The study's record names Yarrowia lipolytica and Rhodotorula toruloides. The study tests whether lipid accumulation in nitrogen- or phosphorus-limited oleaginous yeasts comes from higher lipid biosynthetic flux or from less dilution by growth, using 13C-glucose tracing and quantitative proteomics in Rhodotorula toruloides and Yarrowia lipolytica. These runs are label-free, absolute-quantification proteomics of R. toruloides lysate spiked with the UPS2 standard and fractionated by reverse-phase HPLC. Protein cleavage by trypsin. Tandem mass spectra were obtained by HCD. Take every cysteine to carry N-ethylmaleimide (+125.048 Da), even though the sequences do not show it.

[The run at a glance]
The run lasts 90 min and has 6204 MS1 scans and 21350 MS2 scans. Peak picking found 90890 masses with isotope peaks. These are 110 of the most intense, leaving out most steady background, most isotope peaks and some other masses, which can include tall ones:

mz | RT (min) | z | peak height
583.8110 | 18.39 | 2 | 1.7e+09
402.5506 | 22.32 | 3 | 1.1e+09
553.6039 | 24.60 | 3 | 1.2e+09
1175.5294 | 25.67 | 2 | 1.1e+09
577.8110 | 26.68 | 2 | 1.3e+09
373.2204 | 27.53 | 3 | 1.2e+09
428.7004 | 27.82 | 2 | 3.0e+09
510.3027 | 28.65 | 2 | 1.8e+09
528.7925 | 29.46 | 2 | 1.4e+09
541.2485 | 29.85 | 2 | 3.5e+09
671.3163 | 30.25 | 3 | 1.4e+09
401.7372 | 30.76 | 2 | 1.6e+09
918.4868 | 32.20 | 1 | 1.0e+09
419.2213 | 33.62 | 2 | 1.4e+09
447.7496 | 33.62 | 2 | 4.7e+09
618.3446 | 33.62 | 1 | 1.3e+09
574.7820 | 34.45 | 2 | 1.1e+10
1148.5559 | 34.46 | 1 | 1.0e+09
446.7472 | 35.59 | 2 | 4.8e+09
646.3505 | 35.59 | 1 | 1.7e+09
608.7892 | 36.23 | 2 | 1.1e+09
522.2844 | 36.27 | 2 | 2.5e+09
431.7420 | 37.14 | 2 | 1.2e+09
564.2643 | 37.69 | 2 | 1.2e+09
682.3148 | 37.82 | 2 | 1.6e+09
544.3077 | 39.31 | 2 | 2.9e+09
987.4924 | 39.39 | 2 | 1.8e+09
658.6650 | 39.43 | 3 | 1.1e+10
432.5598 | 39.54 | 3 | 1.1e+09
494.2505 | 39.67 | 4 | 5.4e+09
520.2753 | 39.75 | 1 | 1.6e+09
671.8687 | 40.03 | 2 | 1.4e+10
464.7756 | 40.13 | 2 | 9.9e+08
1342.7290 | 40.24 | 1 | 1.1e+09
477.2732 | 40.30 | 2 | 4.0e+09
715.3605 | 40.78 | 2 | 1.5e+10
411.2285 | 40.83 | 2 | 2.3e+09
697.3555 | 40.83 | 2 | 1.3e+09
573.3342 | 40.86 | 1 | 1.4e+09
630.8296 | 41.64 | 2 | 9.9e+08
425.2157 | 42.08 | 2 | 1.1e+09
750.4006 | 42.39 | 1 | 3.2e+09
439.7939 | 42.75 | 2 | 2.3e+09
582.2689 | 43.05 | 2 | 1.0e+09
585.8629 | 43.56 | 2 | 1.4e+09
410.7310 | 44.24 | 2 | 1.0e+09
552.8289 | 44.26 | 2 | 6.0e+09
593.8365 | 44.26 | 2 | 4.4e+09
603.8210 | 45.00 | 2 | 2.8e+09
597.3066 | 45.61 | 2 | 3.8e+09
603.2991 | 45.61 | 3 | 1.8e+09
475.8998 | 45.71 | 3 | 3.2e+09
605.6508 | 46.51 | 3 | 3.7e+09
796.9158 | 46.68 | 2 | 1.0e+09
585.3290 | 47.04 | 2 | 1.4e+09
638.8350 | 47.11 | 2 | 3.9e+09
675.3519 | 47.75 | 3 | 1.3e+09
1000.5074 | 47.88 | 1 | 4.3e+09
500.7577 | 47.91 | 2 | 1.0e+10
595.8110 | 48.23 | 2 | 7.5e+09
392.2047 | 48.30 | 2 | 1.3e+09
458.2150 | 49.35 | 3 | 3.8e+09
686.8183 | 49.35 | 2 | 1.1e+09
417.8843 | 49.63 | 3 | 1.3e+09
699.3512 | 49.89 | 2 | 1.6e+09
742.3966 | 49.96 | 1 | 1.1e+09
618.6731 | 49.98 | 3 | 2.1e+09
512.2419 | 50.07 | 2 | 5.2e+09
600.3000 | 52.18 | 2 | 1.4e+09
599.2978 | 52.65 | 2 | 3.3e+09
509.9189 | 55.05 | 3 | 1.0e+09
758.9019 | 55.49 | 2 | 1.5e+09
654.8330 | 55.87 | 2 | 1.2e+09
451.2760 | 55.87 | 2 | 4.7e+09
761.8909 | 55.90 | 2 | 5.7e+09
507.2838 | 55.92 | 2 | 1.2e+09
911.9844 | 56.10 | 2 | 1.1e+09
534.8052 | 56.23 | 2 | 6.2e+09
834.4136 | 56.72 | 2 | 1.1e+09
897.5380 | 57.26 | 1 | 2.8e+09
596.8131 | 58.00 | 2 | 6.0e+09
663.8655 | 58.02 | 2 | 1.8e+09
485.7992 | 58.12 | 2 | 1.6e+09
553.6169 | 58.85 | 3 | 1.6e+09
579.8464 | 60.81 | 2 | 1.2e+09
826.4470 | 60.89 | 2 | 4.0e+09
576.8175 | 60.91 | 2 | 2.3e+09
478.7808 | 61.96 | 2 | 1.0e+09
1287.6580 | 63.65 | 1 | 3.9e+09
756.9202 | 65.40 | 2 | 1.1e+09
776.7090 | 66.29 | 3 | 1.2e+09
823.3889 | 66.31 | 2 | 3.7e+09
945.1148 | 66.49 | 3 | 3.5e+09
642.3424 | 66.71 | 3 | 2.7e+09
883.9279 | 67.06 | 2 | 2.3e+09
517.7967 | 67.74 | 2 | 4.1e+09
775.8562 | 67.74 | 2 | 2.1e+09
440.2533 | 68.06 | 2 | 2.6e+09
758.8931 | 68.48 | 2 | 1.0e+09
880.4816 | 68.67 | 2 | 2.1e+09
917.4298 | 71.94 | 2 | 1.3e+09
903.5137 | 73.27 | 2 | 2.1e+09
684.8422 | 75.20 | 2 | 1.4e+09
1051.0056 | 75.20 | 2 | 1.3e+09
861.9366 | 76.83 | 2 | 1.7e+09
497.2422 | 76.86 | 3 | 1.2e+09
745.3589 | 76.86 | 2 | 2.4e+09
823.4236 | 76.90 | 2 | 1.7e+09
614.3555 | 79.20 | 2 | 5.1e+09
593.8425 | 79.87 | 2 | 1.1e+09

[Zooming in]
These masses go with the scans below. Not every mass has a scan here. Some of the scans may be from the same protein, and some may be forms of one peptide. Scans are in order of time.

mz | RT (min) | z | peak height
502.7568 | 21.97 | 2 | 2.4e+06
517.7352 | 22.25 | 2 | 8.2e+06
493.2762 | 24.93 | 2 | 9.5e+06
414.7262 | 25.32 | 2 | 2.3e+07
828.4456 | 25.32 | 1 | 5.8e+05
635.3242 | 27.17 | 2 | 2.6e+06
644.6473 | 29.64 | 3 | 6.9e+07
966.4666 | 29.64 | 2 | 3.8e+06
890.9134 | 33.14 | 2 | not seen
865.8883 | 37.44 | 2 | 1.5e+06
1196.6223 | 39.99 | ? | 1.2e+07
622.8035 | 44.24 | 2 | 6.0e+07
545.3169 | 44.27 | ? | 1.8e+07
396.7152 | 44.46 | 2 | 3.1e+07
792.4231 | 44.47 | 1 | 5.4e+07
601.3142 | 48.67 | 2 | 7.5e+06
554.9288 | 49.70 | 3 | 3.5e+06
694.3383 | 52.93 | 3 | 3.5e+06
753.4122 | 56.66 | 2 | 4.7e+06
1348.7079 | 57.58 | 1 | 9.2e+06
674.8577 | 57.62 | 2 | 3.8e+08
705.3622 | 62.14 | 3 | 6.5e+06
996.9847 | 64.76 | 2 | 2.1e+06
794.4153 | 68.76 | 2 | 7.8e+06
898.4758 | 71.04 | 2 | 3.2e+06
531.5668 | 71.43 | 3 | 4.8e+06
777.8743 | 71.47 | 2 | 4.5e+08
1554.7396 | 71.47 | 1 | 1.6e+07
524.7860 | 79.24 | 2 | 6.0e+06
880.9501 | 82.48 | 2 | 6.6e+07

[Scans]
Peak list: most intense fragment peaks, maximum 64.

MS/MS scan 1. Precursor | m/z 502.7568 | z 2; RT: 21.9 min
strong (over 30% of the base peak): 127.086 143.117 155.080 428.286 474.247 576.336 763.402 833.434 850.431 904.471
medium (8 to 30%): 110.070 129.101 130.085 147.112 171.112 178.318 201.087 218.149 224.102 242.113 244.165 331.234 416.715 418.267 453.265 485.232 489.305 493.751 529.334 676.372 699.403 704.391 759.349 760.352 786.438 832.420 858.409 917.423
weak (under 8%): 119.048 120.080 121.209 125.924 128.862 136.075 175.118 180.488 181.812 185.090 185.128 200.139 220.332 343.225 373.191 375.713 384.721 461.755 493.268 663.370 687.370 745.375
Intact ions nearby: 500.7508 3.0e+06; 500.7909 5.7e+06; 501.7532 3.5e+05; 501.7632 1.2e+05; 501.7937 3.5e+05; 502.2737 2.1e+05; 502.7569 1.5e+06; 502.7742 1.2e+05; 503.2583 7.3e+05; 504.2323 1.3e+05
Marked peaks: 147.11 (y1 +K); 218.15 (y2 +A); 331.23 (y3 +L); 428.29 (y4 +P); 529.33 (y5 +T); 676.37 (y6 +M[Oxidation]); 763.40 (y7 +S); 850.43 (y8 +S); 474.25 (y9^2+ +P); 155.08 (b2 +GP); 242.11 (b3 +S); 858.41 (b9); 129.10 (y1-H2O); 130.09 (y1-NH3); 200.14 (y2-H2O); 699.40 (y7-CH4SO); 786.44 (y8-CH4SO); 832.42 (y8-H2O); 416.72 (y8-H2O^2+); 224.10 (b3-H2O); 127.09 (a2); 493.75 (parent-H2O^2+); 185.09 (int(PS)); 185.13 (int(LA))
Leading candidate: GPSSM[Oxidation]TPLAK
Estimated confidence: firm, 99%
Source protein: Proteophosphoglycan ppg4 (FGENESH: predicted gene_9.214, A0A0K3CK07)

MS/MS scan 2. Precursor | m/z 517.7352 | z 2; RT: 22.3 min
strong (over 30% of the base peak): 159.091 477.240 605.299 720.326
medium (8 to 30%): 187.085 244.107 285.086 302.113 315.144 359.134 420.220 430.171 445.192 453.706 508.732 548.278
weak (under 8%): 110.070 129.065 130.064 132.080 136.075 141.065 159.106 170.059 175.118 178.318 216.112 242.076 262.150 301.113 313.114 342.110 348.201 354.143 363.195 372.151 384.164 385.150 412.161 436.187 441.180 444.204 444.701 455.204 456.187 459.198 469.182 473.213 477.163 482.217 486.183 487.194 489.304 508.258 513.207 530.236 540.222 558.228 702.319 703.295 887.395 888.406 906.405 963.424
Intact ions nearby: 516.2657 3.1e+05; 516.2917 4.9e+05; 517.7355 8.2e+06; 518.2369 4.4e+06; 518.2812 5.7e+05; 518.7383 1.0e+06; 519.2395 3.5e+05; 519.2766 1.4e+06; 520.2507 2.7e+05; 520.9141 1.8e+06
Marked peaks: 175.12 (y1 +R); 262.15 (y2 +S); 363.20 (y3 +T); 420.22 (y4 +G); 477.24 (y5 +G); 548.28 (y6 +A); 605.30 (y7 +G); 720.33 (y8 +D); 906.41 (y9 +W); 453.71 (y9^2+); 963.42 (y10 +G); 482.22 (y10^2+); 129.07 (b2 +AG); 315.14 (b3 +W); 430.17 (b4 +D); 487.19 (b5 +G); 558.23 (b6 +A); 702.32 (y8-H2O); 703.30 (y8-NH3); 444.70 (y9-H2O^2+); 445.19 (y9-NH3^2+); 473.21 (y10-H2O^2+); 412.16 (b4-H2O); 469.18 (b5-H2O); 540.22 (b6-H2O); 459.20 (a5); 530.24 (a6); 508.73 (parent-H2O^2+); 216.11 (int(GW-CO)); 244.11 (int(GW)); 301.11 (int(DGAG)); 302.11 (int(WD)); 359.13 (int(GWD)); 159.09 (immonium W)
Leading candidate: AGWDGAGGTSR
Estimated confidence: firm, 99%
Source protein: BY PROTMAP: gi|472587646|gb|EMS25142.1| catabolite degradation protein [Rhodosporidium toruloides NP11] gi|647398702|emb|CDR42863.1| RHTO0S07e04896g1_1 [Rhodosporidium toruloides] (FGENESH: predicted gene_7.133, A0A0K3CH17)

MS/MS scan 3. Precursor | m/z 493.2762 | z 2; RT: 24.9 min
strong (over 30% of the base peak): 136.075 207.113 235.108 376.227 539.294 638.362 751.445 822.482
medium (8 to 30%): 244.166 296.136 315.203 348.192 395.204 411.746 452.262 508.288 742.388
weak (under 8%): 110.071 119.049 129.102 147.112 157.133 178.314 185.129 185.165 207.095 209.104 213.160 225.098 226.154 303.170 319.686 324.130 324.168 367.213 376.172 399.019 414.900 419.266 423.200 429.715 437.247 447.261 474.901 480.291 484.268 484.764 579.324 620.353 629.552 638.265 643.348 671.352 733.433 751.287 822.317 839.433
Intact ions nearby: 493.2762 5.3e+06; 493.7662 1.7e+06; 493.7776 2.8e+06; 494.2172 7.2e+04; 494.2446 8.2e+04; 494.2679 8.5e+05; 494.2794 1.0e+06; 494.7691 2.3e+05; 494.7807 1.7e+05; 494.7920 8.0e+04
Marked peaks: 147.11 (y1 +K); 244.17 (y2 +P); 315.20 (y3 +A); 452.26 (y4 +H); 539.29 (y5 +S); 638.36 (y6 +V); 319.69 (y6^2+); 751.45 (y7 +I); 376.23 (y7^2+); 822.48 (y8 +A); 411.75 (y8^2+); 235.11 (b2 +YA); 348.19 (b3 +I); 447.26 (b4 +V); 671.35 (b6 +SH); 742.39 (b7 +A); 839.43 (b8 +P); 129.10 (y1-H2O); 226.15 (y2-H2O); 620.35 (y6-H2O); 733.43 (y7-H2O); 207.11 (a2); 419.27 (a4); 484.27 (parent-H2O^2+); 484.76 (parent-NH3^2+); 157.13 (int(AI-CO)); 185.13 (int(AI)); 185.17 (int(IV-CO)); 209.10 (int(HA)); 213.16 (int(IV)); 225.10 (int(SH)); 296.14 (int(SHA)); 324.17 (int(VSH)); 395.20 (int(VSHA)); 110.07 (immonium H); 136.08 (immonium Y)
Leading candidate: YAIVSHAPK
Estimated confidence: firm, 99%
Source protein: BY PROTMAP: gi|472587646|gb|EMS25142.1| catabolite degradation protein [Rhodosporidium toruloides NP11] gi|647398702|emb|CDR42863.1| RHTO0S07e04896g1_1 [Rhodosporidium toruloides] (FGENESH: predicted gene_7.133, A0A0K3CH17)

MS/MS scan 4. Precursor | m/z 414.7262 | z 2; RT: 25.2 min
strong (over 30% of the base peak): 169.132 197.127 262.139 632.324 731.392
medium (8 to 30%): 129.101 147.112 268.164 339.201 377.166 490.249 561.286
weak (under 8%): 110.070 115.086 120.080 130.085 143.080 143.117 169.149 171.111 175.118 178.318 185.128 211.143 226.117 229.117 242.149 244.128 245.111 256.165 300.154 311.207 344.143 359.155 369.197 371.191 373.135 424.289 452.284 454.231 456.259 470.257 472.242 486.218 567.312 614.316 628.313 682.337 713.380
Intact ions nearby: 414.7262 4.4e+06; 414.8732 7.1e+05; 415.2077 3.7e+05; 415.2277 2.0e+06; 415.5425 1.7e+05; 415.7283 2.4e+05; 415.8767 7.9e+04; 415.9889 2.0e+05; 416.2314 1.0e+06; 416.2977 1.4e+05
Marked peaks: 147.11 (y1 +K); 262.14 (y2 +D); 377.17 (y3 +D); 490.25 (y4 +L); 561.29 (y5 +A); 632.32 (y6 +A); 731.39 (y7 +V); 197.13 (b2 +PV); 268.16 (b3 +A); 339.20 (b4 +A); 452.28 (b5 +L); 567.31 (b6 +D); 682.34 (b7 +D); 129.10 (y1-H2O); 130.09 (y1-NH3); 244.13 (y2-H2O); 245.11 (y2-NH3); 359.16 (y3-H2O); 472.24 (y4-H2O); 614.32 (y6-H2O); 713.38 (y7-H2O); 169.13 (a2); 311.21 (a4); 424.29 (a5); 115.09 (int(AA-CO)); 143.08 (int(AA)); 143.12 (int(VA-CO)); 171.11 (int(VA)); 185.13 (int(AL)); 229.12 (int(LD)); 242.15 (int(VAA)); 256.17 (int(AAL)); 300.15 (int(ALD)); 344.14 (int(LDD)); 371.19 (int(AALD))
Leading candidate: PVAALDDK
Estimated confidence: firm, 99%
Source protein: Nascent polypeptide-associated complex subunit beta (RHTO0S_01e06458g, A0A061AKA2)

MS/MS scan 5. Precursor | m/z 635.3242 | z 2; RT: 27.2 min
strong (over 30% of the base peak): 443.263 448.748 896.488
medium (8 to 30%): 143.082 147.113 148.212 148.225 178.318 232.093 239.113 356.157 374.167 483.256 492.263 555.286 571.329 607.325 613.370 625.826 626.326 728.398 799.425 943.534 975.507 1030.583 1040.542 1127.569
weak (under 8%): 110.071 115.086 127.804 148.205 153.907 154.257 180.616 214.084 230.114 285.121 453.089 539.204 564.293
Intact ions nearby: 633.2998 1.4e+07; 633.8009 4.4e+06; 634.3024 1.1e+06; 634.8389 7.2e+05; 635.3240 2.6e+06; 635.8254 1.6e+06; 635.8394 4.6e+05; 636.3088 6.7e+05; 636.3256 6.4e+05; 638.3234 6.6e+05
Marked peaks: 147.11 (y1 +K); 443.26 (y4 +PQA); 613.37 (y6 +GI); 728.40 (y7 +N[Deamidated]); 799.43 (y8 +A); 896.49 (y9 +P); 448.75 (y9^2+); 492.26 (y10^2+ +S); 1040.54 (y11 +G); 1127.57 (y12 +S); 564.29 (y12^2+); 143.08 (b2 +AA); 230.11 (b3 +S); 374.17 (b5 +GS); 483.26 (y10-H2O^2+); 555.29 (y12-H2O^2+); 356.16 (b5-H2O); 115.09 (a2); 626.33 (parent-H2O^2+); 214.08 (int(SGS-H2O)); 232.09 (int(SGS))
Leading candidate: AASGSPAN[Deamidated]GIPQAK
Estimated confidence: firm, 99%
Source protein: BY PROTMAP: gi|647403466|emb|CDR49580.1| RHTO0S28e00892g1_1 [Rhodosporidium toruloides] (FGENESH: predicted gene_5.225, A0A0K3CAR3)

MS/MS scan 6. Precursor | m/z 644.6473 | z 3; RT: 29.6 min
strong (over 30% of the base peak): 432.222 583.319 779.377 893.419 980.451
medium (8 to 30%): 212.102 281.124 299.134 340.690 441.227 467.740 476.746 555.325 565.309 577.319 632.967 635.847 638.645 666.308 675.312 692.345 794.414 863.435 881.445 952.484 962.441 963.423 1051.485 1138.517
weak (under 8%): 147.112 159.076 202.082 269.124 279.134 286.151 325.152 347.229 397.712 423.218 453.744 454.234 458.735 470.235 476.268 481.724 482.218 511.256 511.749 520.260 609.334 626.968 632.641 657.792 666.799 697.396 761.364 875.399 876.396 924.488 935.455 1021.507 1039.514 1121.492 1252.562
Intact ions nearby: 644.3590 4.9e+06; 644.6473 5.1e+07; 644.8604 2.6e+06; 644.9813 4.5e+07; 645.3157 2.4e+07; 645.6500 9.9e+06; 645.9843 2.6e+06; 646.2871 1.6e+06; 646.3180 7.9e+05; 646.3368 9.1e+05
Marked peaks: 147.11 (y1 +K); 347.23 (y3 +TV); 476.27 (y4 +E); 577.32 (y5 +T); 692.35 (y6 +D); 779.38 (y7 +S); 893.42 (y8 +N); 980.45 (y9 +S); 1051.49 (y10 +A); 1138.52 (y11 +S); 1252.56 (y12 +N); 675.31 (y13^2+ +P); 286.15 (b2 +ER); 470.24 (b4 +PS); 583.32 (b5 +L); 340.69 (b6^2+ +P); 794.41 (b7 +N); 397.71 (b7^2+); 881.45 (b8 +S); 441.23 (b8^2+); 952.48 (b9 +A); 476.75 (b9^2+); 1039.51 (b10 +S); 520.26 (b10^2+); 761.36 (y7-H2O); 876.40 (y8-NH3); 962.44 (y9-H2O); 963.42 (y9-NH3); 481.72 (y9-H2O^2+); 482.22 (y9-NH3^2+); 1121.49 (y11-NH3); 666.31 (y13-H2O^2+); 666.80 (y13-NH3^2+); 269.12 (b2-NH3); 565.31 (b5-H2O); 863.44 (b8-H2O); 432.22 (b8-H2O^2+); 935.46 (b9-NH3); 467.74 (b9-H2O^2+); 1021.51 (b10-H2O); 511.26 (b10-H2O^2+); 511.75 (b10-NH3^2+); 555.33 (a5); 924.49 (a9); 638.65 (parent-H2O^3+); 159.08 (int(SA)); 202.08 (int(NS)); 212.10 (int(PN)); 281.12 (int(PNS-H2O)); 299.13 (int(PNS))
Leading candidate: ERPSLPNSASNSDTETVK
Estimated confidence: firm, 98%
Source protein: BY PROTMAP: gi|647403466|emb|CDR49580.1| RHTO0S28e00892g1_1 [Rhodosporidium toruloides] (FGENESH: predicted gene_5.225, A0A0K3CAR3)

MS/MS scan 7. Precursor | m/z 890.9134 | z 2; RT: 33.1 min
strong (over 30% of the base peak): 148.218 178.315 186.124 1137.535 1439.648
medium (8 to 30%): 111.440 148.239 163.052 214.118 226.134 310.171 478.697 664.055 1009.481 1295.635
Marked peaks: 310.17 (y2 +YK); 1009.48 (y9); 1137.54 (y11 +GA); 1439.65 (y15); 214.12 (b2 +NV); 186.12 (a2)
Leading candidate: NVQGSSAGAGSGDFHVYK
Estimated confidence: good, 90%
Source protein: DUF1168 domain protein (AAT19DRAFT_11936, A0A2T0AEU8)

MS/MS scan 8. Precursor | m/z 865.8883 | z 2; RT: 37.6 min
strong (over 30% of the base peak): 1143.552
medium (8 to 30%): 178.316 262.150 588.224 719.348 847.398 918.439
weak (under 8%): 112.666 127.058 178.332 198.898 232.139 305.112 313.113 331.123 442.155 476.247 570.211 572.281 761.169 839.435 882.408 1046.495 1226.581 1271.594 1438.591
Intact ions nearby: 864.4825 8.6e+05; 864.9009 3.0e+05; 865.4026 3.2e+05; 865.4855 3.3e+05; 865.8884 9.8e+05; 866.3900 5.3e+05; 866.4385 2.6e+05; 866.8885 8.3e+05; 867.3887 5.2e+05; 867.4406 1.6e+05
Marked peaks: 262.15 (y2 +SR); 476.25 (y4 +VD); 719.35 (y6 +GW); 847.40 (y7 +Q); 918.44 (y8 +A); 1046.50 (y9 +Q); 1143.55 (y10 +P); 572.28 (y10^2+); 1271.59 (y11 +Q); 331.12 (b4); 588.22 (b6 +EQ); 313.11 (b4-H2O); 442.16 (b5-H2O); 570.21 (b6-H2O)
Leading candidate: ADGSEQPQAQGWVDSR
Estimated confidence: firm, 99%
Source protein: alpha-1,2-Mannosidase (AAT19DRAFT_16499, A0A2T0A3K6)

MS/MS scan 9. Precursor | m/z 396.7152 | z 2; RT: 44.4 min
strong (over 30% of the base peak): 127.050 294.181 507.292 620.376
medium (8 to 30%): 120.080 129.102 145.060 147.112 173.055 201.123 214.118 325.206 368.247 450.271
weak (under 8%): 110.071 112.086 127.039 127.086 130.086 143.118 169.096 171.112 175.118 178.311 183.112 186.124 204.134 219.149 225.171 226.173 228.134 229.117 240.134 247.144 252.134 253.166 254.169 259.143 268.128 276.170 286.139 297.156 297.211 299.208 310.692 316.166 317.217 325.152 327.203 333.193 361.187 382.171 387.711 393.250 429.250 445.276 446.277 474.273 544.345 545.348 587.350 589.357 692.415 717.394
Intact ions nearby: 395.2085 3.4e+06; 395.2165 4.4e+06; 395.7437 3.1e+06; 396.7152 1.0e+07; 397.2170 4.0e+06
Marked peaks: 147.11 (y1 +K); 294.18 (y2 +F); 393.25 (y3 +V); 450.27 (y4 +G); 507.29 (y5 +G); 620.38 (y6 +L); 310.69 (y6^2+); 173.06 (b2 +GD); 286.14 (b3 +L); 129.10 (y1-H2O); 130.09 (y1-NH3); 276.17 (y2-H2O); 717.39 (y7-H2O); 268.13 (b3-H2O); 325.15 (b4-H2O); 382.17 (b5-H2O); 145.06 (a2); 387.71 (parent-H2O^2+); 143.12 (int(LG-CO)); 171.11 (int(LG)); 201.12 (int(DL-CO)); 214.12 (int(GGV)); 228.13 (int(LGG)); 229.12 (int(DL)); 327.20 (int(LGGV)); 361.19 (int(GGVF)); 120.08 (immonium F)
Leading candidate: GDLGGVFK
Estimated confidence: firm, 99%
Source protein: RHTO0S02e03752g1_1 (RHTO0S_02e03752g, A0A061AG62)
Apparently also in the isolation window: VFVGALGK (2+), giving 204.13 (y2); 247.14 (b2); 317.22 (y3); 445.28 (y5); 474.27 (b5); 544.35 (y6)

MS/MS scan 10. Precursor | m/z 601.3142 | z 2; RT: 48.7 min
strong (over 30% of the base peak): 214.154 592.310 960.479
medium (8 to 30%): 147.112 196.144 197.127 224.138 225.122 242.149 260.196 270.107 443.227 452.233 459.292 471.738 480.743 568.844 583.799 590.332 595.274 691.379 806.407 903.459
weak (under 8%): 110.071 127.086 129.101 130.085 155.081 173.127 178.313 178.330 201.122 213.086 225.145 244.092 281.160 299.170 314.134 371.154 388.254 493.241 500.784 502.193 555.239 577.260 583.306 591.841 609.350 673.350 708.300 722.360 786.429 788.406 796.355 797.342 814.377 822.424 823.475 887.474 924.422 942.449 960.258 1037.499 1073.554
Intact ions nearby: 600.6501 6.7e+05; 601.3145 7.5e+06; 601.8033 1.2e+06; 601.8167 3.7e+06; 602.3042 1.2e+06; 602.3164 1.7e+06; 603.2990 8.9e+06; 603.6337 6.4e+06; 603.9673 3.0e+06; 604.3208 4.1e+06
Marked peaks: 147.11 (y1 +K); 260.20 (y2 +L); 388.25 (y3 +Q); 459.29 (y4 +A); 590.33 (y5 +M); 691.38 (y6 +T); 806.41 (y7 +D); 903.46 (y8 +P); 452.23 (y8^2+); 960.48 (y9 +G); 480.74 (y9^2+); 1073.55 (y10 +L); 242.15 (b2 +QL); 299.17 (b3 +G); 814.38 (b8); 129.10 (y1-H2O); 130.09 (y1-NH3); 443.23 (y8-H2O^2+); 471.74 (y9-H2O^2+); 224.14 (b2-H2O); 225.12 (b2-NH3); 281.16 (b3-H2O); 493.24 (b5-H2O); 595.27 (b6-NH3); 797.34 (b8-NH3); 924.42 (b9-H2O); 1037.50 (b10-H2O); 214.15 (a2); 592.31 (parent-H2O^2+); 127.09 (int(GP-CO)); 155.08 (int(GP)); 213.09 (int(PD)); 270.11 (int(GPD)); 314.13 (int(PDT)); 371.15 (int(GPDT))
Leading candidate: QLGPDTMAQLK
Estimated confidence: firm, 99%
Source protein: Nascent polypeptide-associated complex subunit beta (RHTO0S_01e06458g, A0A061AKA2)

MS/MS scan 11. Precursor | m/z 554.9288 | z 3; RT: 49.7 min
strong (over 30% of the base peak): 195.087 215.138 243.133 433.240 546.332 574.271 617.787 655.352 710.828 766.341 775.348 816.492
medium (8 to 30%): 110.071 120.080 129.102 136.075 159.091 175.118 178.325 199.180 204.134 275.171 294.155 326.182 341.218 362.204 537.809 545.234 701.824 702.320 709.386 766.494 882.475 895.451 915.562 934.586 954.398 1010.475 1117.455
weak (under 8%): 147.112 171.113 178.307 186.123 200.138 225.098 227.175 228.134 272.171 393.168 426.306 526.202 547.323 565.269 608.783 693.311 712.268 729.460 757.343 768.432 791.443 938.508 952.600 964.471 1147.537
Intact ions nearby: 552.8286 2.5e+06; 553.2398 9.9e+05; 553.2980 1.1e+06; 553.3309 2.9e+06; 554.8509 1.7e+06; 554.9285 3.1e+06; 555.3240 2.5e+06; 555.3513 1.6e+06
Marked peaks: 147.11 (y1 +K); 204.13 (y2 +G); 275.17 (y3 +A); 362.20 (y4 +S); 433.24 (y5 +A); 709.39 (y7 +YL); 895.45 (y9 +GE); 1010.48 (y10 +N[Deamidated]); 1147.54 (y11 +H); 574.27 (y11^2+); 617.79 (y12^2+ +S); 710.83 (y13^2+ +W); 775.35 (y14^2+ +E); 243.13 (b2 +LE); 954.40 (b8); 1117.46 (b9 +Y); 129.10 (y1-H2O); 186.12 (y2-H2O); 565.27 (y11-H2O^2+); 608.78 (y12-H2O^2+); 701.82 (y13-H2O^2+); 702.32 (y13-NH3^2+); 766.34 (y14-H2O^2+); 215.14 (a2); 225.10 (int(SH)); 526.20 (int(WSHN[Deamidated])); 110.07 (immonium H); 136.08 (immonium Y); 159.09 (immonium W)
Leading candidate: LEWSHN[Deamidated]GEYLASAGK
Estimated confidence: firm, 99%
Source protein: BY PROTMAP: gi|472587646|gb|EMS25142.1| catabolite degradation protein [Rhodosporidium toruloides NP11] gi|647398702|emb|CDR42863.1| RHTO0S07e04896g1_1 [Rhodosporidium toruloides] (FGENESH: predicted gene_7.133, A0A0K3CH17)

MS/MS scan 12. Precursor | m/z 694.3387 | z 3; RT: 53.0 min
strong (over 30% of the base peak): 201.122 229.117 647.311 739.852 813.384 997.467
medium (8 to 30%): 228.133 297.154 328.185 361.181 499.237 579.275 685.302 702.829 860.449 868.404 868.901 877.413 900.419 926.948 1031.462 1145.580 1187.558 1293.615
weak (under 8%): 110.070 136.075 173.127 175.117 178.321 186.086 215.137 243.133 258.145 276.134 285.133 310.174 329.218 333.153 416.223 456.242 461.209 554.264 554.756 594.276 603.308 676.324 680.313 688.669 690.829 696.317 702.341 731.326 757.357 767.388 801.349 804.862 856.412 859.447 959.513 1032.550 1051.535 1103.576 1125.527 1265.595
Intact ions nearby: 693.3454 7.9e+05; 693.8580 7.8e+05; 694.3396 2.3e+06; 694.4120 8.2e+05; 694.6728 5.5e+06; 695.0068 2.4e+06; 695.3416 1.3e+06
Marked peaks: 175.12 (y1 +R); 361.18 (y3 +GE); 676.32 (y6 +SLD); 813.38 (y7 +H); 900.42 (y8 +S); 997.47 (y9 +P); 499.24 (y9^2+); 1125.53 (y10 +Q); 1293.62 (y12 +PA); 647.31 (y12^2+); 739.85 (y14^2+ +GQ); 877.41 (y16^2+ +QF); 926.95 (y17^2+ +V); 229.12 (b2 +DL); 328.19 (b3 +V); 456.24 (b4 +Q); 603.31 (b5 +F); 554.26 (y10-H2O^2+); 554.76 (y10-NH3^2+); 702.34 (y13-H2O^2+); 702.83 (y13-NH3^2+); 804.86 (y15-NH3^2+); 868.90 (y16-NH3^2+); 310.17 (b3-H2O); 201.12 (a2); 688.67 (parent-NH3^3+); 186.09 (int(GQ)); 228.13 (int(VQ)); 276.13 (int(QF)); 297.15 (int(QPA)); 333.15 (int(QFG)); 110.07 (immonium H)
Leading candidate: DLVQFGQPAQPSHSLDGER
Estimated confidence: firm, 99%
Source protein: RNA ligase (FGENESH: predicted gene_10.141, A0A0K3CKH5)

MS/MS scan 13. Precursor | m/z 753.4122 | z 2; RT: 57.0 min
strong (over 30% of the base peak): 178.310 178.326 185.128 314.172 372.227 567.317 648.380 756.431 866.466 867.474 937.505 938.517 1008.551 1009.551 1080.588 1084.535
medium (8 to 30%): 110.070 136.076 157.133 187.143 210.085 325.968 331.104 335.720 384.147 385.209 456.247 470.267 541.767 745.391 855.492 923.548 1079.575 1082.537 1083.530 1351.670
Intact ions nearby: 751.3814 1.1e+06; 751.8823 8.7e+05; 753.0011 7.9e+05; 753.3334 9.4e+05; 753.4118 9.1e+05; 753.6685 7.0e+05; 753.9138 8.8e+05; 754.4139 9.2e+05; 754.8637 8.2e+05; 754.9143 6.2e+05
Marked peaks: 470.27 (y4); 567.32 (y5 +P); 866.47 (y8 +GIE); 937.51 (y9 +A); 1008.55 (y10 +A); 1079.58 (y11 +A); 185.13 (b2 +LA); 314.17 (b3 +E); 157.13 (a2); 385.21 (int(AELA))
Leading candidate: LAELAAAGIEPPPEK
Estimated confidence: firm, 99%
Source protein: Proteophosphoglycan ppg4 (FGENESH: predicted gene_9.214, A0A0K3CK07)

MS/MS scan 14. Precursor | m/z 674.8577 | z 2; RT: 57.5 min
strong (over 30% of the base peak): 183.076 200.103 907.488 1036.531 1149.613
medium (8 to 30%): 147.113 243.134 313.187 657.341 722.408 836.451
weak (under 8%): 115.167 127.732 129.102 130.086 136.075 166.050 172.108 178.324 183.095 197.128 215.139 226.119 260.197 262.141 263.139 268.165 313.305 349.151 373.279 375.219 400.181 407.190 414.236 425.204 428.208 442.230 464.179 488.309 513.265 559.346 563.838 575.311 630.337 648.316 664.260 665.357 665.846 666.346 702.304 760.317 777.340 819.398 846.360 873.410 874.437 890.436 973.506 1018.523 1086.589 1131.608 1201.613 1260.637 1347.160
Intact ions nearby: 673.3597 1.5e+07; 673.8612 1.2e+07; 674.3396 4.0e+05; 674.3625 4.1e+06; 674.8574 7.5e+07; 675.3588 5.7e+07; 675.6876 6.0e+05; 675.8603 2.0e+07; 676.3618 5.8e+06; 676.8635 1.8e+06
Marked peaks: 147.11 (y1 +K); 260.20 (y2 +I); 373.28 (y3 +I); 488.31 (y4 +D); 559.35 (y5 +A); 722.41 (y6 +Y); 836.45 (y7 +N); 907.49 (y8 +A); 1036.53 (y9 +E); 1149.61 (y10 +I); 575.31 (y10^2+); 200.10 (b2 +AQ); 313.19 (b3 +I); 442.23 (b4 +E); 513.27 (b5 +A); 129.10 (y1-H2O); 130.09 (y1-NH3); 1018.52 (y9-H2O); 1131.61 (y10-H2O); 1260.64 (y11-NH3); 630.34 (y11-H2O^2+); 183.08 (b2-NH3); 425.20 (b4-NH3); 172.11 (a2); 414.24 (a4); 666.35 (parent-NH3^2+); 215.14 (int(IE-CO)); 243.13 (int(IE)); 349.15 (int(ANY)); 464.18 (int(NYAD)); 136.08 (immonium Y)
Leading candidate: AQIEANYADIIK
Estimated confidence: firm, 99%
Source protein: chitin deacetylase (FGENESH: predicted gene_6.130, A0A0K3CFL2)

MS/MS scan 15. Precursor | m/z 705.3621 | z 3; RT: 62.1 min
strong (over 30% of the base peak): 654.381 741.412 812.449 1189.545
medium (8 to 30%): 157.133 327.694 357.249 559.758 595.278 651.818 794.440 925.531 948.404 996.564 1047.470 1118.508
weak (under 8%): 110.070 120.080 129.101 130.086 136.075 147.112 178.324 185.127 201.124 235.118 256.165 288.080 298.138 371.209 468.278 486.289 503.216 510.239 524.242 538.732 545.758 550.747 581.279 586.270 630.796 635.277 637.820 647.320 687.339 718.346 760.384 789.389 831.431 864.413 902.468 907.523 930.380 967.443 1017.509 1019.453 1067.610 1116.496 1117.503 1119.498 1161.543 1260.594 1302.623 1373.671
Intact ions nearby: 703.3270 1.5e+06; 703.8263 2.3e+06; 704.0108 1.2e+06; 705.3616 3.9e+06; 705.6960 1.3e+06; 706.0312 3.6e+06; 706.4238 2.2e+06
Marked peaks: 147.11 (y1 +K); 357.25 (y3 +PI); 486.29 (y4 +E); 654.38 (y6 +PA); 327.69 (y6^2+); 741.41 (y7 +S); 371.21 (y7^2+); 812.45 (y8 +A); 925.53 (y9 +I); 996.56 (y10 +A); 1067.61 (y11 +A); 288.08 (b3 +GDD); 635.28 (b6 +LPH); 948.40 (b9 +PSE); 1047.47 (b10 +V); 524.24 (b10^2+); 1118.51 (b11 +A); 559.76 (b11^2+); 1189.55 (b12 +A); 595.28 (b12^2+); 1302.62 (b13 +I); 651.82 (b13^2+); 1373.67 (b14 +A); 687.34 (b14^2+); 129.10 (y1-H2O); 130.09 (y1-NH3); 468.28 (y4-H2O); 794.44 (y8-H2O); 907.52 (y9-H2O); 550.75 (b11-H2O^2+); 586.27 (b12-H2O^2+); 1161.54 (a12); 157.13 (int(AI-CO)); 185.13 (int(AI)); 235.12 (int(PH)); 256.17 (int(AAI)); 298.14 (int(PAE)); 110.07 (immonium H)
Leading candidate: GDDLPHPSEVAAIASPAEPIK
Estimated confidence: firm, 99%
Source protein: ubiquitinyl hydrolase 1 (FGENESH: predicted gene_7.201, A0A0K3CHG9)

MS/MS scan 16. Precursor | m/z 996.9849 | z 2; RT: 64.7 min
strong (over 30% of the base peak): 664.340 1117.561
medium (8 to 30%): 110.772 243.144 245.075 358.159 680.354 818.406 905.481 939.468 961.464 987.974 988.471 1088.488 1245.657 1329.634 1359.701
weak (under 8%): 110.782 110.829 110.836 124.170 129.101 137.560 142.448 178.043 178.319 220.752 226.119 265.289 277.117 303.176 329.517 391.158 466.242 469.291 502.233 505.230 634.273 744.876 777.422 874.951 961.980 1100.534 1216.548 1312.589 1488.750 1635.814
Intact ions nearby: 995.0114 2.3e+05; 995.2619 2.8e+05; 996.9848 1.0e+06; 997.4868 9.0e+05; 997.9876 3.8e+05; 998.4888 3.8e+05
Marked peaks: nothing assigned
Leading candidate: no reliable match

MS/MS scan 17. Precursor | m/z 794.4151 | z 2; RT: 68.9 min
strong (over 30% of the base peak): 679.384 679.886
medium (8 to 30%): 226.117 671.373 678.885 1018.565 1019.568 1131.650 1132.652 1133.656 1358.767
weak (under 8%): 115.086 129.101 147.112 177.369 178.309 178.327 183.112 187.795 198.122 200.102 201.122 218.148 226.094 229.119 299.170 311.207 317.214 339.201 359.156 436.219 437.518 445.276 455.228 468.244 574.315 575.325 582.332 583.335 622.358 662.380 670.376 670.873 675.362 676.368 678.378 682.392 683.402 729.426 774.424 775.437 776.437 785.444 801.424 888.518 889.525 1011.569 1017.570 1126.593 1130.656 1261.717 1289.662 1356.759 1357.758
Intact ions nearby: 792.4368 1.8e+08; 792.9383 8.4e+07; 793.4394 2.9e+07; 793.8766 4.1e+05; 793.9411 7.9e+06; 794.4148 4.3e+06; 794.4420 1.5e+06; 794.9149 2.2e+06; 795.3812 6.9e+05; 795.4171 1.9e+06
Marked peaks: 147.11 (y1 +K); 1011.57 (y9); 1126.59 (y10 +D); 1289.66 (y11 +Y); 200.10 (b2 +QA); 299.17 (b3 +V); 129.10 (y1-H2O)
Leading candidate: QAVYDPEPLVESLK
Estimated confidence: tentative, 40%
Source protein: ubiquitinyl hydrolase 1 (FGENESH: predicted gene_7.201, A0A0K3CHG9), if the peptide is right

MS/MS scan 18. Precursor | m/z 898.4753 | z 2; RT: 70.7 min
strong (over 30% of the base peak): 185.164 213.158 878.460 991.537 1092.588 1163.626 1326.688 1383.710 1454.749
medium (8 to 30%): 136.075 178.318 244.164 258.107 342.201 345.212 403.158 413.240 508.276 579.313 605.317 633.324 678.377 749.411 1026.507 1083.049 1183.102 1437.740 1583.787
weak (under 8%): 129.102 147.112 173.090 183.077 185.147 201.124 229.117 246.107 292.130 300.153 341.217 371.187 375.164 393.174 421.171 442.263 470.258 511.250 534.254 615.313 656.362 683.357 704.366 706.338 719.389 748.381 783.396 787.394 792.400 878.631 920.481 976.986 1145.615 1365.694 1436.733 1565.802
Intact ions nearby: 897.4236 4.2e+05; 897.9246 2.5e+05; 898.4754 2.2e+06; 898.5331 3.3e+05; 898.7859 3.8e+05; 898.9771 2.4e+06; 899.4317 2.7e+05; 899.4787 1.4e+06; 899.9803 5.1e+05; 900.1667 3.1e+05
Marked peaks: 147.11 (y1 +K); 244.16 (y2 +P); 345.21 (y3 +T); 508.28 (y4 +Y); 579.31 (y5 +A); 678.38 (y6 +V); 749.41 (y7 +A); 878.46 (y8 +E); 991.54 (y9 +L); 1092.59 (y10 +T); 1163.63 (y11 +A); 1326.69 (y12 +Y); 1383.71 (y13 +G); 1454.75 (y14 +A); 1583.79 (y15 +E); 792.40 (y15^2+); 213.16 (b2 +LV); 342.20 (b3 +E); 413.24 (b4 +A); 470.26 (b5 +G); 633.32 (b6 +Y); 704.37 (b7 +A); 129.10 (y1-H2O); 1145.62 (y11-H2O); 1365.69 (y13-H2O); 683.36 (y13-H2O^2+); 1436.73 (y14-H2O); 783.40 (y15-H2O^2+); 615.31 (b6-H2O); 787.39 (b8-H2O); 185.16 (a2); 442.26 (a5); 173.09 (int(AT)); 201.12 (int(VE-CO)); 229.12 (int(VE)); 258.11 (int(EAG)); 292.13 (int(AGY)); 300.15 (int(VEA)); 393.17 (int(GYAT)); 421.17 (int(EAGY)); 136.08 (immonium Y); 1437.74 (y14-H2O iso1)
Leading candidate: LVEAGYATLEAVAYTPK
Estimated confidence: firm, 99%
Source protein: DNA repair protein RAD51 homolog (RHTO0S_03e10022g, A0A061AUW7)

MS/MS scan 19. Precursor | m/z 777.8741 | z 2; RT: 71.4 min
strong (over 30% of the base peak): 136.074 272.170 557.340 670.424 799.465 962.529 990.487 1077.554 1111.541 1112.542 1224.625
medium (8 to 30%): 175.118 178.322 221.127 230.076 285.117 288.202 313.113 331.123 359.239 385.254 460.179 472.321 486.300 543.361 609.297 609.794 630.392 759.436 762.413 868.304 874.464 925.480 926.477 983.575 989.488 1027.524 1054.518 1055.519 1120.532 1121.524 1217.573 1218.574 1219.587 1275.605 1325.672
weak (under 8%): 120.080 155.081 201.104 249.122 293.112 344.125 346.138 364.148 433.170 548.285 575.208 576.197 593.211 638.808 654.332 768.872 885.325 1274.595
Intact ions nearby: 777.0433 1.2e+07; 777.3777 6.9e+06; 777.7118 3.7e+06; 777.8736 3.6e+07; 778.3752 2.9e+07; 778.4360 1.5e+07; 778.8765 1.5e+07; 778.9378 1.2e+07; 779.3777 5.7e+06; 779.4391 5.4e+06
Marked peaks: 175.12 (y1 +R); 272.17 (y2 +P); 385.25 (y3 +L); 486.30 (y4 +T); 557.34 (y5 +A); 670.42 (y6 +I); 799.47 (y7 +E); 962.53 (y8 +Y); 1077.55 (y9 +D); 1224.63 (y10 +F); 1325.67 (y11 +T); 230.08 (b2 +DN); 331.12 (b3 +T); 593.21 (b5 +FD); 885.33 (b7 +YE); 654.33 (y11-H2O^2+); 313.11 (b3-H2O); 460.18 (b4-H2O); 575.21 (b5-H2O); 576.20 (b5-NH3); 868.30 (b7-NH3); 768.87 (parent-H2O^2+); 221.13 (int(TF-CO)); 249.12 (int(TF)); 293.11 (int(YE)); 346.14 (int(TFD-H2O)); 364.15 (int(TFD)); 120.08 (immonium F); 136.07 (immonium Y)
Leading candidate: DNTFDYEIATLPR
Estimated confidence: firm, 99%
Source protein: chitin deacetylase (FGENESH: predicted gene_6.130, A0A0K3CFL2)
Apparently also in the isolation window: YRVETLYEGPMDDESAIAIR (3+), giving 288.20 (y2); 359.24 (y3); 472.32 (y4); 543.36 (y5); 548.29 (b4); 630.39 (y6); 759.44 (y7); 762.41 (b6); 874.46 (y8); 925.48 (b7); 989.49 (y9); 1054.52 (b8); 1111.54 (b9); 1120.53 (y10); 1217.57 (y11); 1274.60 (y12)

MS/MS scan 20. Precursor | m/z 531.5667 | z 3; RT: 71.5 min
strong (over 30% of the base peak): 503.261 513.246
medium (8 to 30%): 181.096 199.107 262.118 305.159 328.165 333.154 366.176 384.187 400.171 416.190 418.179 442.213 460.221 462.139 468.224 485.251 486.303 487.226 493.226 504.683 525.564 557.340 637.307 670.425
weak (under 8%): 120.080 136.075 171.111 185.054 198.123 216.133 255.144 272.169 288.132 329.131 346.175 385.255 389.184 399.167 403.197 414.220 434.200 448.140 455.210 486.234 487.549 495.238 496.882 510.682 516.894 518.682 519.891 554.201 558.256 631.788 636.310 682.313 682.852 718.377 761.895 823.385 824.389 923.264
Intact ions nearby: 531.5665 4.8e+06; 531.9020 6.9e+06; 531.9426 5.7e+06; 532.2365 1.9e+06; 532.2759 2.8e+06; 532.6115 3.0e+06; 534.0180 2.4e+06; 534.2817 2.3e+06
Against scan 19, the neutral mass is about 37.94 Da heavier. Recurring here: scan 19's y2, y3, y4, y5 and y6. Moved by the same mass: scan 19's b7 to 923.26.
Marked peaks: 272.17 (y2 +PR); 385.26 (y3 +L); 486.30 (y4 +T); 557.34 (y5 +A); 670.43 (y6 +I); 558.26 (y9^2+ +DYE[Cation:Ca]); 631.79 (y10^2+ +F); 682.31 (y11^2+ +T); 455.21 (y11^3+); 493.23 (y12^3+ +N); 923.26 (b7); 255.14 (y2-NH3); 525.56 (parent-H2O^3+); 120.08 (immonium F); 136.08 (immonium Y)
Leading candidate: DNTFDYEIATLPR with a calcium ion in place of two protons (+37.947 Da) (unlocalised)
Estimated confidence: good, 90%
Source protein: chitin deacetylase (FGENESH: predicted gene_6.130, A0A0K3CFL2)

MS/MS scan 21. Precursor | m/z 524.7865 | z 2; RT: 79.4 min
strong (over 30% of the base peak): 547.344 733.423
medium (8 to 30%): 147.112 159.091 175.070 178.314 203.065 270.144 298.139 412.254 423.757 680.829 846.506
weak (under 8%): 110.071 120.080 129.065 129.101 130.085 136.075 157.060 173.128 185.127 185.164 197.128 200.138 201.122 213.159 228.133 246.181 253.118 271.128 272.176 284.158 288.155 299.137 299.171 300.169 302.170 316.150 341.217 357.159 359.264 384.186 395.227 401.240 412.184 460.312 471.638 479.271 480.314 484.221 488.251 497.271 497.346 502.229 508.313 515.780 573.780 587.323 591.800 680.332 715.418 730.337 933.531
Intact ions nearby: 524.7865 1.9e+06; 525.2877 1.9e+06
Marked peaks: 147.11 (y1 +K); 246.18 (y2 +V); 359.26 (y3 +L); 460.31 (y4 +T); 547.34 (y5 +S); 733.42 (y6 +W); 846.51 (y7 +L); 423.76 (y7^2+); 933.53 (y8 +S); 203.07 (b2 +N[Deamidated]S); 316.15 (b3 +L); 502.23 (b4 +W); 129.10 (y1-H2O); 130.09 (y1-NH3); 715.42 (y6-H2O); 298.14 (b3-H2O); 484.22 (b4-H2O); 175.07 (a2); 288.16 (a3); 515.78 (parent-H2O^2+); 173.13 (int(SL-CO)); 185.16 (int(LV-CO)); 201.12 (int(SL)); 213.16 (int(LV)); 272.18 (int(LW-CO)); 284.16 (int(STL-H2O)); 300.17 (int(LW)); 302.17 (int(STL)); 401.24 (int(STLV)); 488.25 (int(LWST)); 159.09 (immonium W)
Leading candidate: N[Deamidated]SLWSTLVK
Estimated confidence: firm, 99%
Source protein: RNA ligase (FGENESH: predicted gene_10.141, A0A0K3CKH5)

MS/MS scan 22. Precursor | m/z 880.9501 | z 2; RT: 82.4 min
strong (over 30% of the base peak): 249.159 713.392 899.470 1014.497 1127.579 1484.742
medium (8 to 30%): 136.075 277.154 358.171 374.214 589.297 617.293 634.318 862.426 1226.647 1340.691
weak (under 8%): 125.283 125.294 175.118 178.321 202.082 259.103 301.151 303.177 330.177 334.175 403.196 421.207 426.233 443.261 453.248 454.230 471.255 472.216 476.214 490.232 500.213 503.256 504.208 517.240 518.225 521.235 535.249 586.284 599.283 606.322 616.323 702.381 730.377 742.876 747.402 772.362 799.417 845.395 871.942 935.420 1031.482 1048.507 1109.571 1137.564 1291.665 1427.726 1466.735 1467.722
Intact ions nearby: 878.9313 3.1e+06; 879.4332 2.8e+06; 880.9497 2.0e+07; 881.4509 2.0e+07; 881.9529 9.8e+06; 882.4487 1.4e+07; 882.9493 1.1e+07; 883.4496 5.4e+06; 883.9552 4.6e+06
Marked peaks: 175.12 (y1 +R); 303.18 (y2 +Q); 374.21 (y3 +A); 503.26 (y4 +E); 713.39 (y6 +PL); 899.47 (y7 +W); 1014.50 (y8 +D); 1127.58 (y9 +L); 1226.65 (y10 +V); 1340.69 (y11 +N); 1427.73 (y12 +S); 1484.74 (y13 +G); 742.88 (y13^2+); 799.42 (y14^2+ +I); 277.15 (b2 +YI); 334.18 (b3 +G); 421.21 (b4 +S); 535.25 (b5 +N); 634.32 (b6 +V); 747.40 (b7 +L); 862.43 (b8 +D); 1048.51 (b9 +W); 1109.57 (y9-H2O); 1466.74 (y13-H2O); 1467.72 (y13-NH3); 403.20 (b4-H2O); 517.24 (b5-H2O); 518.23 (b5-NH3); 617.29 (b6-NH3); 730.38 (b7-NH3); 845.40 (b8-NH3); 1031.48 (b9-NH3); 249.16 (a2); 606.32 (a6); 871.94 (parent-H2O^2+); 202.08 (int(SN)); 259.10 (int(GSN)); 301.15 (int(SNV)); 358.17 (int(GSNV)); 136.08 (immonium Y)
Leading candidate: YIGSNVLDWPLEAQR
Estimated confidence: firm, 99%
Source protein: chitin deacetylase (FGENESH: predicted gene_6.130, A0A0K3CFL2)

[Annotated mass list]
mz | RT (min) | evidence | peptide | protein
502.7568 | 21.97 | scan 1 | GPSSM[Oxidation]TPLAK | Proteophosphoglycan ppg4 (A0A0K3CK07)
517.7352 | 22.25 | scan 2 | AGWDGAGGTSR | BY PROTMAP: gi|472587646|gb|EMS25142.1| catabolite degradation protein [Rhodosporidium toruloides NP11] gi|647398702|emb|CDR42863.1| RHTO0S07e04896g1_1 [Rhodosporidium toruloides] (A0A0K3CH17)
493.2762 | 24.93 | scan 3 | YAIVSHAPK | BY PROTMAP: gi|472587646|gb|EMS25142.1| catabolite degradation protein [Rhodosporidium toruloides NP11] gi|647398702|emb|CDR42863.1| RHTO0S07e04896g1_1 [Rhodosporidium toruloides] (A0A0K3CH17)
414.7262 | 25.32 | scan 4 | PVAALDDK | Nascent polypeptide-associated complex subunit beta (A0A061AKA2)
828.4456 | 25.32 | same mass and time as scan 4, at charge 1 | PVAALDDK | Nascent polypeptide-associated complex subunit beta (A0A061AKA2)
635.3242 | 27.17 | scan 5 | AASGSPAN[Deamidated]GIPQAK | BY PROTMAP: gi|647403466|emb|CDR49580.1| RHTO0S28e00892g1_1 [Rhodosporidium toruloides] (A0A0K3CAR3)
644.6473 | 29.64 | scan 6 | ERPSLPNSASNSDTETVK | BY PROTMAP: gi|647403466|emb|CDR49580.1| RHTO0S28e00892g1_1 [Rhodosporidium toruloides] (A0A0K3CAR3)
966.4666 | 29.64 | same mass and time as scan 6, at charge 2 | ERPSLPNSASNSDTETVK | BY PROTMAP: gi|647403466|emb|CDR49580.1| RHTO0S28e00892g1_1 [Rhodosporidium toruloides] (A0A0K3CAR3)
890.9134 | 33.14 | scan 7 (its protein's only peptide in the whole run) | NVQGSSAGAGSGDFHVYK | DUF1168 domain protein (A0A2T0AEU8) (rests on one peptide)
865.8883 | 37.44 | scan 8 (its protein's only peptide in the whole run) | ADGSEQPQAQGWVDSR | alpha-1,2-Mannosidase (A0A2T0A3K6) (rests on one peptide)
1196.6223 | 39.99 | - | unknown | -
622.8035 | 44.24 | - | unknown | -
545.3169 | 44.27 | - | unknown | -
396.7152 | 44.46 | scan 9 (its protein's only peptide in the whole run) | GDLGGVFK | RHTO0S02e03752g1_1 (A0A061AG62) (rests on one peptide)
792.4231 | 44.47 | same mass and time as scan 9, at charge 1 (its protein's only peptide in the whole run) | GDLGGVFK | RHTO0S02e03752g1_1 (A0A061AG62) (rests on one peptide)
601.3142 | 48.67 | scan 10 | QLGPDTMAQLK | Nascent polypeptide-associated complex subunit beta (A0A061AKA2)
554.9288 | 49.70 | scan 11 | LEWSHN[Deamidated]GEYLASAGK | BY PROTMAP: gi|472587646|gb|EMS25142.1| catabolite degradation protein [Rhodosporidium toruloides NP11] gi|647398702|emb|CDR42863.1| RHTO0S07e04896g1_1 [Rhodosporidium toruloides] (A0A0K3CH17)
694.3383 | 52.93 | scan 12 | DLVQFGQPAQPSHSLDGER | RNA ligase (A0A0K3CKH5)
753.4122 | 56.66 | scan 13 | LAELAAAGIEPPPEK | Proteophosphoglycan ppg4 (A0A0K3CK07)
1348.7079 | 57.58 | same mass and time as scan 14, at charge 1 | AQIEANYADIIK | chitin deacetylase (A0A0K3CFL2)
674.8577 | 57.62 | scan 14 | AQIEANYADIIK | chitin deacetylase (A0A0K3CFL2)
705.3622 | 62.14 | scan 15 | GDDLPHPSEVAAIASPAEPIK | ubiquitinyl hydrolase 1 (A0A0K3CHG9)
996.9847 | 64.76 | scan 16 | unknown | -
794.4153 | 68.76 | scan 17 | QAVYDPEPLVESLK (only a guess) | ubiquitinyl hydrolase 1 (A0A0K3CHG9), if the peptide is right
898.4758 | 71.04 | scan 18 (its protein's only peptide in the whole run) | LVEAGYATLEAVAYTPK | DNA repair protein RAD51 homolog (A0A061AUW7) (rests on one peptide)
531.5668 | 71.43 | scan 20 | DNTFDYEIATLPR with a calcium ion in place of two protons (+37.947 Da) (unlocalised) | chitin deacetylase (A0A0K3CFL2)
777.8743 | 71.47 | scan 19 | DNTFDYEIATLPR | chitin deacetylase (A0A0K3CFL2)
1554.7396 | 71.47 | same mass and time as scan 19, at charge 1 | DNTFDYEIATLPR | chitin deacetylase (A0A0K3CFL2)
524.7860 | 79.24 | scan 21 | N[Deamidated]SLWSTLVK | RNA ligase (A0A0K3CKH5)
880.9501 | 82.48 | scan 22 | YIGSNVLDWPLEAQR | chitin deacetylase (A0A0K3CFL2)

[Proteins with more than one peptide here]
- Scans 1 and 13: 2 peptides of Proteophosphoglycan ppg4 (FGENESH: predicted gene_9.214, A0A0K3CK07). These scans cover residues 259-273 and 878-887 of its 1360 residues.
- Scans 2, 3 and 11: 3 peptides of BY PROTMAP: gi|472587646|gb|EMS25142.1| catabolite degradation protein [Rhodosporidium toruloides NP11] gi|647398702|emb|CDR42863.1| RHTO0S07e04896g1_1 [Rhodosporidium toruloides] (FGENESH: predicted gene_7.133, A0A0K3CH17). These scans cover residues 210-220, 299-313 and 520-528 of its 652 residues.
- Scans 4 and 10: 2 peptides of Nascent polypeptide-associated complex subunit beta (RHTO0S_01e06458g, A0A061AKA2). These scans cover residues 38-45 and 112-122 of its 172 residues.
- Scans 5 and 6: 2 peptides of BY PROTMAP: gi|647403466|emb|CDR49580.1| RHTO0S28e00892g1_1 [Rhodosporidium toruloides] (FGENESH: predicted gene_5.225, A0A0K3CAR3). These scans cover residues 516-547 of its 920 residues.
- Scans 12 and 21: 2 peptides of RNA ligase (FGENESH: predicted gene_10.141, A0A0K3CKH5). These scans cover residues 21-39 and 739-747 of its 900 residues.
- Scans 14, 19, 20 and 22: 3 peptides of chitin deacetylase (FGENESH: predicted gene_6.130, A0A0K3CFL2). These scans cover residues 213-227 and 302-326 of its 482 residues.